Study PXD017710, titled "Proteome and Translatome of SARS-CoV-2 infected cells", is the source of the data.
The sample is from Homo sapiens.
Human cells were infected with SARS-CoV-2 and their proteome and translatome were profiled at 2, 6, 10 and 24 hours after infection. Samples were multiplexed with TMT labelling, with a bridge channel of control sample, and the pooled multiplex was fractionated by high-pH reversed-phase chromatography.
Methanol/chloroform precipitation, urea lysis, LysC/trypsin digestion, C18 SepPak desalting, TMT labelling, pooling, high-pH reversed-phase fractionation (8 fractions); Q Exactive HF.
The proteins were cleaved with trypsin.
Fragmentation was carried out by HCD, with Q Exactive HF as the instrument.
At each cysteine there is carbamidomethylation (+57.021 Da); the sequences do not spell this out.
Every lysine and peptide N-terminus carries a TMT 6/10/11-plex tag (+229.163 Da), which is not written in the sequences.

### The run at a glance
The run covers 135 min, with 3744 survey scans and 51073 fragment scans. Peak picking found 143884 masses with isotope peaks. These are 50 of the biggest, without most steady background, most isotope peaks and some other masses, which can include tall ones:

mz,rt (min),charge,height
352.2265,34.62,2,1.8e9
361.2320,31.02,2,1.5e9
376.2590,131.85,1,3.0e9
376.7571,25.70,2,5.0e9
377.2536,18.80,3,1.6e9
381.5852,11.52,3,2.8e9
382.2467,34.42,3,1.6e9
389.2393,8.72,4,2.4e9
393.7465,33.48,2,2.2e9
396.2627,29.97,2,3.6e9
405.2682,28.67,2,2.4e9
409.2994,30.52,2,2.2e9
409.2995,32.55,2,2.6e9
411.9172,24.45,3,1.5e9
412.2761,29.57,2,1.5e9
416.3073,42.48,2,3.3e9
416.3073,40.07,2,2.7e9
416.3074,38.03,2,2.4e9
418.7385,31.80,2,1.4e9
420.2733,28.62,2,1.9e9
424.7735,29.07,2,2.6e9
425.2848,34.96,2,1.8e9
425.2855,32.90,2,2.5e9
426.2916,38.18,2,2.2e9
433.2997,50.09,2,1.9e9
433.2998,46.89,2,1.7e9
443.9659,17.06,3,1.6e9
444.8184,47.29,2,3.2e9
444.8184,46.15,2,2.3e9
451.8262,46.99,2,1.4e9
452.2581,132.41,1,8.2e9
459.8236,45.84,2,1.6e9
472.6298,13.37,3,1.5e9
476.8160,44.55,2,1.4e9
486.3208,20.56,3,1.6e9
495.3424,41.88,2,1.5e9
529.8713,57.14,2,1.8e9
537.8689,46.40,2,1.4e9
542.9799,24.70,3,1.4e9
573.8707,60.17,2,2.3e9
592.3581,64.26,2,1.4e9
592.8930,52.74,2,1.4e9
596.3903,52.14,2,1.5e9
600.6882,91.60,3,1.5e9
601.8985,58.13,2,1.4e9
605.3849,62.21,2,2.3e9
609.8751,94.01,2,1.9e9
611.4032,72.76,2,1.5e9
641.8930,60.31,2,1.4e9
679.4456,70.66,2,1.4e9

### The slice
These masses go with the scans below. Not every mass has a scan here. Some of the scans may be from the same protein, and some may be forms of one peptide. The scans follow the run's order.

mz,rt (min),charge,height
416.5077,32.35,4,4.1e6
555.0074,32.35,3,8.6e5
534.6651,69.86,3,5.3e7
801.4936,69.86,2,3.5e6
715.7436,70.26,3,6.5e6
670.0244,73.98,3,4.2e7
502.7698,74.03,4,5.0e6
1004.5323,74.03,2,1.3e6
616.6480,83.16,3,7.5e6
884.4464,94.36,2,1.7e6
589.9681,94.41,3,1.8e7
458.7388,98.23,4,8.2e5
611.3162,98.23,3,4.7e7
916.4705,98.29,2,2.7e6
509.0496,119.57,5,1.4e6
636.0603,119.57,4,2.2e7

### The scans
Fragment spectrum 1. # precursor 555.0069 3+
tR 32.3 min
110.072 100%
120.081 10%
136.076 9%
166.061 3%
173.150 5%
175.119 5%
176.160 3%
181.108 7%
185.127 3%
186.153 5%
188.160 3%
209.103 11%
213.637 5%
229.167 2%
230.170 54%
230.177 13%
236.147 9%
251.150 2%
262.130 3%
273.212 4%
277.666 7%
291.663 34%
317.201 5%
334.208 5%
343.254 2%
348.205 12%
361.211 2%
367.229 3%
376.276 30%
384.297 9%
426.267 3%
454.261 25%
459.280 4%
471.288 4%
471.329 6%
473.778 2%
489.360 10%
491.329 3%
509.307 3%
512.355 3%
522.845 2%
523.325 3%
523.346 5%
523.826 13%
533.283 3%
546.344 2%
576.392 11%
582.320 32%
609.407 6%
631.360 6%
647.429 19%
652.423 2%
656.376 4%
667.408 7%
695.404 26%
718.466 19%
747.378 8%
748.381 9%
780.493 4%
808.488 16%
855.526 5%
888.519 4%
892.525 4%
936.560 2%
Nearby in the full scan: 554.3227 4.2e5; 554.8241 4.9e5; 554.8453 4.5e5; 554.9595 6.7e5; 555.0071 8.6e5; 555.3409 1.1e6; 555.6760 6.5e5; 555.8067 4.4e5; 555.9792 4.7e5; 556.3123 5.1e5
Peak identities: 110.07 [immonium H] | 181.11 [HA-28 internal] | 209.10 [HA internal] | 230.17 [intact tag] | 251.15 [IH internal] | 291.66 [b3^2] | 317.20 [b1] | 348.21 [b4^2] | 376.28 [y1] | 426.27 [a2] | 454.26 [b2] | 489.36 [y2] | 576.39 [y3] | 582.32 [b3] | 647.43 [y4] | 667.41 [a4] | 695.40 [b4] | 718.47 [y5] | 780.49 [a5] | 808.49 [b5] | 855.53 [y6]
Likeliest peptide: SHQLIHAASLK, near certain

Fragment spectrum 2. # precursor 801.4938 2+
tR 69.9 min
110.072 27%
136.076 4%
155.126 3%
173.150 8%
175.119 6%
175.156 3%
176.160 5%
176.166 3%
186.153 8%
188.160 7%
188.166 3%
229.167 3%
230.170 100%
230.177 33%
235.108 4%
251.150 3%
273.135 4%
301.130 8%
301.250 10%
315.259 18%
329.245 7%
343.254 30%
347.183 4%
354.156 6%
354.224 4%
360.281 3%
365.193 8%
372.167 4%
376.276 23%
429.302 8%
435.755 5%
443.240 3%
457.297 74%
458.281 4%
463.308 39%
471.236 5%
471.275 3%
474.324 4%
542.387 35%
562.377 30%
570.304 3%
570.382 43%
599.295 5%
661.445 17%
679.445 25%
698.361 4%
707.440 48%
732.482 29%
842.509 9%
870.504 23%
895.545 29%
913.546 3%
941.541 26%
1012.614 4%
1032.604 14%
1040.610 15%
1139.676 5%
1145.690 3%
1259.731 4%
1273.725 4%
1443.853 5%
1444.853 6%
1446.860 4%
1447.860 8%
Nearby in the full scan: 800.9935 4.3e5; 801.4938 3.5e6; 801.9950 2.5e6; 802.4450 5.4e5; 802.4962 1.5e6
Peak identities: 110.07 [immonium H] | 136.08 [immonium Y] | 230.17 [intact tag] | 235.11 [YA internal] | 251.15 [LH internal] | 273.14 [HY-28 internal] | 301.13 [HY internal] | 315.26 [a1] | 343.25 [b1] | 365.19 [NLH internal] | 372.17 [HYA internal] | 376.28 [y1] | 429.30 [a2] | 435.76 [b5^2] | 457.30 [b2] | 463.31 [y2] | 471.24 [HYAV internal] | 471.28 [b6^2] | 542.39 [a3] | 562.38 [y3] | 570.38 [b3] | 661.45 [y4] | 679.45 [a4] | 707.44 [b4] | 732.48 [y5] | 842.51 [a5] | 870.50 [b5] | 895.55 [y6] | 913.55 [a6] | 941.54 [b6] | 1012.61 [a7] | 1032.60 [y7] | 1040.61 [b7] | 1139.68 [b8] | 1145.69 [y8] | 1259.73 [y9]
Likeliest peptide: LNLHYAVVSK, near certain

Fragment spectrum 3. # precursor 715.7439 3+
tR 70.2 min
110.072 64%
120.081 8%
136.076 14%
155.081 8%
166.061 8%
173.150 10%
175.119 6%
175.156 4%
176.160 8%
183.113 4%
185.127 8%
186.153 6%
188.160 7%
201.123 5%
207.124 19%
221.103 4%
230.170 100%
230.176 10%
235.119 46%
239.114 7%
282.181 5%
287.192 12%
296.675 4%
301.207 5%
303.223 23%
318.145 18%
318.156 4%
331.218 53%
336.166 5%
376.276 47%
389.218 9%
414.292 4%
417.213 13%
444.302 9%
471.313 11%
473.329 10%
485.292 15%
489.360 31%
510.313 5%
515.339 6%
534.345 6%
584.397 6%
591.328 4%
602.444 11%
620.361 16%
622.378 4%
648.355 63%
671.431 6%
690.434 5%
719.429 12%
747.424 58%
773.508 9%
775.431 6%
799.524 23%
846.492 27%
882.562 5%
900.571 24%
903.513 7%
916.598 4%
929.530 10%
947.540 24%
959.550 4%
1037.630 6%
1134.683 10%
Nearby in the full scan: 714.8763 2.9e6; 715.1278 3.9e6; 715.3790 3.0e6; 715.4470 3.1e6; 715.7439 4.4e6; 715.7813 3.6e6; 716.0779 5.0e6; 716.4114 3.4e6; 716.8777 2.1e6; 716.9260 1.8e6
Peak identities: 110.07 [immonium H] | 136.08 [immonium Y] | 155.08 [PG internal] | 183.11 [VT-18 internal] | 201.12 [VT internal] | 207.12 [PH-28 internal] | 221.10 [HT-18 internal] | 230.17 [intact tag] | 235.12 [PH internal] | 239.11 [HT internal] | 303.22 [a1] | 318.15 [PGY internal] | 318.16 [TPH-18 internal] | 331.22 [b1] | 336.17 [TPH internal] | 376.28 [y1] | 417.21 [PGYV internal] | 485.29 [b3] | 489.36 [y2] | 591.33 [b9^2] | 602.44 [y3] | 620.36 [a4] | 648.36 [b4] | 719.43 [a5] | 747.42 [b5] | 799.52 [y5-64] | 846.49 [b6] | 900.57 [y6-64] | 929.53 [b7-18] | 947.54 [b7] | 1037.63 [y7-64] | 1134.68 [y8-64]
Likeliest peptide: TPGYVVTPHTM[Oxidation]NLLK, near certain

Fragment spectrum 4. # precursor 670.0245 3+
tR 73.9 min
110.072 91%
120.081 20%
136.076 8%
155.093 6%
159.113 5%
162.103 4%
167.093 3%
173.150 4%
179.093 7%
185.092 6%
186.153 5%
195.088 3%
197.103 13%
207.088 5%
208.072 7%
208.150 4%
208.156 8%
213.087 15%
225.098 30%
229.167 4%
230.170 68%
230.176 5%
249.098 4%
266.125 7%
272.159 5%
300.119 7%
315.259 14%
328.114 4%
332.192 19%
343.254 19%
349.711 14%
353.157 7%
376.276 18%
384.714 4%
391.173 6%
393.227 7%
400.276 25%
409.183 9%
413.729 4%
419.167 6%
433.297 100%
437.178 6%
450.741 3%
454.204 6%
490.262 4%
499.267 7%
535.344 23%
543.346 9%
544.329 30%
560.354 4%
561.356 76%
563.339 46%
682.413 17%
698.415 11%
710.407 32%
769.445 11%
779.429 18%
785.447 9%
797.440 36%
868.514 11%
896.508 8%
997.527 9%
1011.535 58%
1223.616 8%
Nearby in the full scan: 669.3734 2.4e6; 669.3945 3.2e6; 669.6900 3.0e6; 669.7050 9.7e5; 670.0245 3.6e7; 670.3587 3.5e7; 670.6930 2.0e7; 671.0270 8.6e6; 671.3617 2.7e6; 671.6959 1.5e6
Peak identities: 110.07 [immonium H] | 120.08 [immonium F] | 136.08 [immonium Y] | 185.09 [DP-28 internal] | 197.10 [SH-28 internal] | 207.09 [SH-18 internal] | 213.09 [DP internal] | 225.10 [SH internal] | 230.17 [intact tag] | 266.13 [HQ internal] | 300.12 [PDS internal] | 315.26 [a1] | 328.11 [DPD internal] | 343.25 [b1] | 349.71 [y4^2] | 353.16 [SHQ internal] | 376.28 [y1] | 384.71 [y5-17^2] | 393.23 [y5^2] | 400.28 [b2] | 433.30 [y2] | 437.18 [PDSH internal] | 450.74 [y6^2] | 490.26 [y7-18^2] | 499.27 [y7^2] | 535.34 [a3] | 543.35 [y3-18] | 544.33 [y3-17] | 561.36 [y3] | 563.34 [b3] | 682.41 [a4] | 698.42 [y4] | 710.41 [b4] | 769.45 [a5] | 779.43 [b5-18] | 785.45 [y5] | 797.44 [b5] | 868.51 [a6] | 896.51 [b6] | 997.53 [y7] | 1011.54 [b7] | 1223.62 [b9]
Likeliest peptide: LGYFSVDPDSHQGK, near certain

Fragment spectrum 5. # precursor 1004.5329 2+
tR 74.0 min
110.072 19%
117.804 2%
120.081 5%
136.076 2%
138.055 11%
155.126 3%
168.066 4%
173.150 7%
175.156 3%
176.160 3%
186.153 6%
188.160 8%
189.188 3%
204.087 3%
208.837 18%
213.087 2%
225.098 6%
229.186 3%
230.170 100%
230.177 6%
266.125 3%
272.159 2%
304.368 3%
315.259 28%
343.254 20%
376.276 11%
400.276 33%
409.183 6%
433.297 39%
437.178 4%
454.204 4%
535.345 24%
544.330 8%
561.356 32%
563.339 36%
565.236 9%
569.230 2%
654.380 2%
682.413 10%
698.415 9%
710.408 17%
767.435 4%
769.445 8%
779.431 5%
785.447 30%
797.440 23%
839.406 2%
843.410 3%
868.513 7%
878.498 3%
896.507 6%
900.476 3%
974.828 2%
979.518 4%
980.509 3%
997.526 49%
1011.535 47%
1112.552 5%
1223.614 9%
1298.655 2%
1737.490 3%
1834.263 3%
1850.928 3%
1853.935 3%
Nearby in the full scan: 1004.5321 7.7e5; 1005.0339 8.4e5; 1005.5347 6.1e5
Same neutral mass as scan 4, at another charge and at about the same time. Recurring here: scan 4's b7, b9, y1, y2, y3, y4, y5 and y7.
Peak identities: 110.07 [immonium H] | 120.08 [immonium F] | 136.08 [immonium Y] | 213.09 [DP internal] | 225.10 [SH internal] | 230.17 [intact tag] | 266.13 [HQ internal] | 315.26 [a1] | 343.25 [b1] | 376.28 [y1] | 400.28 [b2] | 433.30 [y2] | 437.18 [PDSH internal] | 535.35 [a3] | 544.33 [y3-17] | 561.36 [y3] | 563.34 [b3] | 565.24 [PDSHQ internal] | 682.41 [a4] | 698.42 [y4] | 710.41 [b4] | 767.44 [y5-18] | 769.45 [a5] | 779.43 [b5-18] | 785.45 [y5] | 797.44 [b5] | 868.51 [a6] | 878.50 [b6-18] | 896.51 [b6] | 900.48 [y6] | 979.52 [y7-18] | 997.53 [y7] | 1011.54 [b7] | 1112.55 [y8] | 1223.61 [b9] | 1298.66 [y10]
Likeliest peptide: LGYFSVDPDSHQGK, near certain

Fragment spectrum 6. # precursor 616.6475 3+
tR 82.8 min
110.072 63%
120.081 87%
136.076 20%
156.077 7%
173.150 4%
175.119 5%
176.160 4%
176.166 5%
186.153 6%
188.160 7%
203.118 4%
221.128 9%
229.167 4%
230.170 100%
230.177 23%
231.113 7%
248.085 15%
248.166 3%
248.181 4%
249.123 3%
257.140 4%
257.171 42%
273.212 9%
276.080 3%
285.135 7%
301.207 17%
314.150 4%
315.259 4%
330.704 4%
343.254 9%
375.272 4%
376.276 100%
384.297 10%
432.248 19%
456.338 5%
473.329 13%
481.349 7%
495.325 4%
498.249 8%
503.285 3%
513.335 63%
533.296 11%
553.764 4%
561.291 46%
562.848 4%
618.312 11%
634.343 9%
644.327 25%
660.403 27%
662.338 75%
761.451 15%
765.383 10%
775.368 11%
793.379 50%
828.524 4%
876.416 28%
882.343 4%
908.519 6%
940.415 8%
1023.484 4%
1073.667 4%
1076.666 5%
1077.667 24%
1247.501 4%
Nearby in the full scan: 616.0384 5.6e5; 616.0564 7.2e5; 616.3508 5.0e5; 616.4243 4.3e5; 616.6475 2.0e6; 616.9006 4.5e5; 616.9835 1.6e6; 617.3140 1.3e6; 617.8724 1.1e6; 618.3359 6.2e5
Peak identities: 110.07 [immonium H] | 120.08 [immonium F] | 221.13 [FT-28 internal] | 230.17 [intact tag] | 231.11 [FT-18 internal] | 249.12 [FT internal] | 257.14 [FH-28 internal] | 257.17 [y2^2] | 273.21 [a1] | 285.14 [FH internal] | 301.21 [b1] | 330.70 [y3^2] | 376.28 [y1] | 432.25 [b2] | 495.33 [y2-18] | 513.34 [y2] | 533.30 [a3] | 561.29 [b3] | 634.34 [a4] | 644.33 [y8^2] | 660.40 [y3] | 662.34 [b4] | 761.45 [y4] | 765.38 [a5] | 775.37 [b5-18] | 793.38 [b5] | 876.42 [b6-64] | 908.52 [y5] | 940.42 [b6] | 1023.48 [b7-64]
Likeliest peptide: AMETMM[Oxidation]FTFHK, near certain

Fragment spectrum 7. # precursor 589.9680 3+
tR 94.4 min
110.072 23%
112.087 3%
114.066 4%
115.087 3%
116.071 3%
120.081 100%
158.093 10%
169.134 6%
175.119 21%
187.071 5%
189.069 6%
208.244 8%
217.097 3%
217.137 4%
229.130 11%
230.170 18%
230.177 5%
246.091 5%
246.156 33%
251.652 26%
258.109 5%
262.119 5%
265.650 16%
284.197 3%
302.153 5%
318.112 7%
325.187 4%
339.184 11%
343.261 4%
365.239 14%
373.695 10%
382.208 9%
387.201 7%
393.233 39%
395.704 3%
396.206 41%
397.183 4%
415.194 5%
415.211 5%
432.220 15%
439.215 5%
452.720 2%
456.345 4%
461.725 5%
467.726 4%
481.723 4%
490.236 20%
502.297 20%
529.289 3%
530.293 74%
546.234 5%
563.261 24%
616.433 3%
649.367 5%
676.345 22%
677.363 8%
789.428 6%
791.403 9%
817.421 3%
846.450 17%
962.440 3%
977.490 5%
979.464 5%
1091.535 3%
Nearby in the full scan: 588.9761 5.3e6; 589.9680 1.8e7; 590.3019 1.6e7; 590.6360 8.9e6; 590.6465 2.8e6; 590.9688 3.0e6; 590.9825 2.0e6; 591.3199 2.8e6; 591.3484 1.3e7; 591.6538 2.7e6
Peak identities: 110.07 [immonium H] | 112.09 [immonium R-17] | 120.08 [immonium F] | 158.09 [y1-17] | 175.12 [y1] | 187.07 [GE internal] | 189.07 [MG internal] | 229.13 [y2-17] | 230.17 [intact tag] | 246.09 [NM internal] | 246.16 [y2] | 258.11 [GEA internal] | 262.12 [FN internal] | 265.65 [b2^2] | 284.20 [GLL internal] | 302.15 [MGL internal] | 318.11 [MGE internal] | 339.18 [b3^2] | 365.24 [a1] | 387.20 [b4-18^2] | 393.23 [b1] | 396.21 [b4^2] | 415.19 [y4-17] | 415.21 [y8-17^2] | 432.22 [y4] | 452.72 [b5-18^2] | 461.73 [b5^2] | 481.72 [b6-17^2] | 490.24 [b6^2] | 502.30 [a2] | 530.29 [b2] | 546.23 [y5-17] | 563.26 [y5] | 649.37 [a3] | 676.35 [y6] | 677.36 [b3] | 789.43 [y7] | 791.40 [b4] | 846.45 [y8] | 962.44 [b6-17] | 977.49 [y9] | 979.46 [b6] | 1091.54 [y10]
Likeliest peptide: YHFNMGLLMGEAR, near certain

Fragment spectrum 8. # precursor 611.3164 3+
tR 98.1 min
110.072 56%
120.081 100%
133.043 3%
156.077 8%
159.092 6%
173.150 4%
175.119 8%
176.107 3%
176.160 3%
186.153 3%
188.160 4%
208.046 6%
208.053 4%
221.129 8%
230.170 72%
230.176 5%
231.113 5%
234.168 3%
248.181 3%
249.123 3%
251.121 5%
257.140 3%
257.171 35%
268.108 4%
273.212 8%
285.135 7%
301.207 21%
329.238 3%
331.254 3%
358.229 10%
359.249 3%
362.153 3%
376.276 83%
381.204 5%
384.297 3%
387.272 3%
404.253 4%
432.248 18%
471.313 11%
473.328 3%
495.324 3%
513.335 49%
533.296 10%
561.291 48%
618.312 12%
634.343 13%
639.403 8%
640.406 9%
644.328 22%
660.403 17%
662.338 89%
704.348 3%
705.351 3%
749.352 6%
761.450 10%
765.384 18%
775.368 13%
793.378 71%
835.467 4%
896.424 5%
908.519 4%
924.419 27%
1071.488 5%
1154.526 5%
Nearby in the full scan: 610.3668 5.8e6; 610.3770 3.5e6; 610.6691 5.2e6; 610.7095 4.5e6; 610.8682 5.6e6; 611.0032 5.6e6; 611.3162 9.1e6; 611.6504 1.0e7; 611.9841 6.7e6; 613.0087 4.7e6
Against scan 6, the neutral mass is about 15.99 Da lighter. Recurring here: that scan's b4, b5, y1, y2, y2^2, y3, y4 and y5. Moved by the same mass: scan 6's b6 to 924.42.
Peak identities: 110.07 [immonium H] | 120.08 [immonium F] | 221.13 [FT-28 internal] | 230.17 [intact tag] | 231.11 [FT-18 internal] | 249.12 [FT internal] | 257.14 [FH-28 internal] | 257.17 [y2^2] | 273.21 [a1] | 285.14 [FH internal] | 301.21 [b1] | 359.25 [y1-17] | 376.28 [y1] | 404.25 [a2] | 432.25 [b2] | 495.32 [y2-18] | 513.34 [y2] | 533.30 [a3] | 561.29 [b3] | 634.34 [a4] | 644.33 [b4-18] | 660.40 [y3] | 662.34 [b4] | 761.45 [y4] | 765.38 [a5] | 775.37 [b5-18] | 793.38 [b5] | 896.42 [a6] | 908.52 [y5] | 924.42 [b6] | 1071.49 [b7] | 1154.53 [b8-18]
Likeliest peptide: AMETMMFTFHK, near certain

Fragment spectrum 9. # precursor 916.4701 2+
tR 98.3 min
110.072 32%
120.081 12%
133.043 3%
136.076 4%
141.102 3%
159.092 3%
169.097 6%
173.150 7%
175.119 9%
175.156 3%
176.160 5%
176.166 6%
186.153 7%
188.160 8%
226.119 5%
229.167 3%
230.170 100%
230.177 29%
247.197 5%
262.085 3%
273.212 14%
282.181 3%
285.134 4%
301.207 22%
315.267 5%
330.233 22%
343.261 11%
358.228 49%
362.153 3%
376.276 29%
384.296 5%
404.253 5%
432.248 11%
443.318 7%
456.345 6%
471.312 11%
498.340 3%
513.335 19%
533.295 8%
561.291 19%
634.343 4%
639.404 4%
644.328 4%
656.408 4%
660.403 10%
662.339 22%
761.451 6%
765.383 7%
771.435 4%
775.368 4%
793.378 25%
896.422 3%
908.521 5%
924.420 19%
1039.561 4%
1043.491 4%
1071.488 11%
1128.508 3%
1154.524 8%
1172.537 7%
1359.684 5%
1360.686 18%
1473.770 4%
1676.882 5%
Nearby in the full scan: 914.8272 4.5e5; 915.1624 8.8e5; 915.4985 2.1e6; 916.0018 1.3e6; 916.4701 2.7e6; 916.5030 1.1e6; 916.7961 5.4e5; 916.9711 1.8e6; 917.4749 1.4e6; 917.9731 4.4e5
The same neutral mass as scan 8, at another charge and at about the same time. Recurring here: that scan's b5, b6, b7, y1, y2, y3, y4 and y5.
Peak identities: 110.07 [immonium H] | 120.08 [immonium F] | 230.17 [intact tag] | 273.21 [a1] | 285.13 [FH internal] | 301.21 [b1] | 376.28 [y1] | 404.25 [a2] | 432.25 [b2] | 513.34 [y2] | 533.30 [a3] | 561.29 [b3] | 634.34 [a4] | 644.33 [b4-18] | 660.40 [y3] | 662.34 [b4] | 761.45 [y4] | 765.38 [a5] | 775.37 [b5-18] | 793.38 [b5] | 896.42 [a6] | 908.52 [y5] | 924.42 [b6] | 1039.56 [y6] | 1043.49 [a7] | 1071.49 [b7] | 1154.52 [b8-18] | 1172.54 [b8]
Likeliest peptide: AMETMMFTFHK, near certain

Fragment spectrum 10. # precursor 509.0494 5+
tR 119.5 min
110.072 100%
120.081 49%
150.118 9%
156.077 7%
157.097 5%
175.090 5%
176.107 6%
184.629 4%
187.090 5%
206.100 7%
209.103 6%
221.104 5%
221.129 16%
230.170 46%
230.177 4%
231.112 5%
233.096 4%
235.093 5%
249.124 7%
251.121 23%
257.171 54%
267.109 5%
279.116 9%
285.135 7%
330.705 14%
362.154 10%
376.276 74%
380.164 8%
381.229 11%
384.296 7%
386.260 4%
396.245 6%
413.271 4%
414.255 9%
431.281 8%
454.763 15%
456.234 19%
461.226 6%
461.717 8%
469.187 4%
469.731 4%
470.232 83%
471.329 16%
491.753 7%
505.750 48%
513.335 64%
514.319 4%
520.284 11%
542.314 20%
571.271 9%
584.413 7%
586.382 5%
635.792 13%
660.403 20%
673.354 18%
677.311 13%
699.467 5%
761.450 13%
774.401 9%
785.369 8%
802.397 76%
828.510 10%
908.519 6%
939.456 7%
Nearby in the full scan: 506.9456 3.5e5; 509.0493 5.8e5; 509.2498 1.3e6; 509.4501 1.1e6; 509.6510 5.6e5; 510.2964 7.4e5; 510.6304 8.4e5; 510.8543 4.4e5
Relative to scan 8, this peptide measures about 709.28 Da heavier. The peaks in common include scan 8's y1, y2, y2^2, y3, y4 and y5.
Peak identities: 110.07 [immonium H] | 120.08 [immonium F] | 209.10 [HA internal] | 221.13 [FT-28 internal] | 230.17 [intact tag] | 231.11 [FT-18 internal] | 233.10 [TM internal] | 249.12 [FT internal] | 251.12 [MF-28 internal] | 257.17 [y2^2] | 267.11 [EH internal] | 279.12 [MF internal] | 285.14 [FH internal] | 330.71 [y3^2] | 362.15 [MFT-18 internal] | 376.28 [y1] | 380.16 [MFT internal] | 381.23 [y4^2] | 386.26 [a2] | 396.25 [b2-18] | 414.26 [b2] | 454.76 [y5^2] | 461.23 [b6-18^2] | 461.72 [b6-17^2] | 469.19 [MEHA internal] | 470.23 [b6^2] | 505.75 [b7^2] | 513.34 [y2] | 514.32 [a3] | 520.28 [y6^2] | 542.31 [b3] | 571.27 [b8^2] | 635.79 [b9^2] | 660.40 [y3] | 673.35 [b4] | 677.31 [b10-18^2] | 761.45 [y4] | 774.40 [a5] | 785.37 [b5-17] | 802.40 [b5] | 908.52 [y5] | 939.46 [b6]
Likeliest peptide: PSQMEHAMETMMFTFHK, near certain

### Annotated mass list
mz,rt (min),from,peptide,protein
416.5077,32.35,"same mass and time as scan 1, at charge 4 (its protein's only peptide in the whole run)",SHQLIHAASLK,ZC3HAV1L (rests on one peptide)
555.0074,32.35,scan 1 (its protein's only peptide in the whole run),SHQLIHAASLK,ZC3HAV1L (rests on one peptide)
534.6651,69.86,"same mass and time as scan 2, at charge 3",LNLHYAVVSK,QARS1
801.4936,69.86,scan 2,LNLHYAVVSK,QARS1
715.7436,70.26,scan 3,TPGYVVTPHTM[Oxidation]NLLK,QARS1
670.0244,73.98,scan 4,LGYFSVDPDSHQGK,QARS1
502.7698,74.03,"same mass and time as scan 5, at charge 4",LGYFSVDPDSHQGK,QARS1
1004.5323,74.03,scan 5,LGYFSVDPDSHQGK,QARS1
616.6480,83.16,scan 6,AMETMM[Oxidation]FTFHK,S100A10
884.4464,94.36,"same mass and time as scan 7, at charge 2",YHFNMGLLMGEAR,QARS1
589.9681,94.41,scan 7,YHFNMGLLMGEAR,QARS1
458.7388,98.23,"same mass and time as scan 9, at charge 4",AMETMMFTFHK,S100A10
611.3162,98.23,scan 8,AMETMMFTFHK,S100A10
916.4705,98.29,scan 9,AMETMMFTFHK,S100A10
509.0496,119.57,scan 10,PSQMEHAMETMMFTFHK,S100A10
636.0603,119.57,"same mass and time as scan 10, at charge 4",PSQMEHAMETMMFTFHK,S100A10

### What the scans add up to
- Scans 2, 3, 4, 5 and 7: 4 peptides of Glutamine--tRNA ligase (QARS1, P47897). These scans cover residues 142-154, 240-254, 487-496 and 746-759 of its 775 residues.
- Scans 6, 8, 9 and 10: 2 peptides of Protein S100-A10 (S100A10, P60903). These scans cover residues 2-18 of its 97 residues.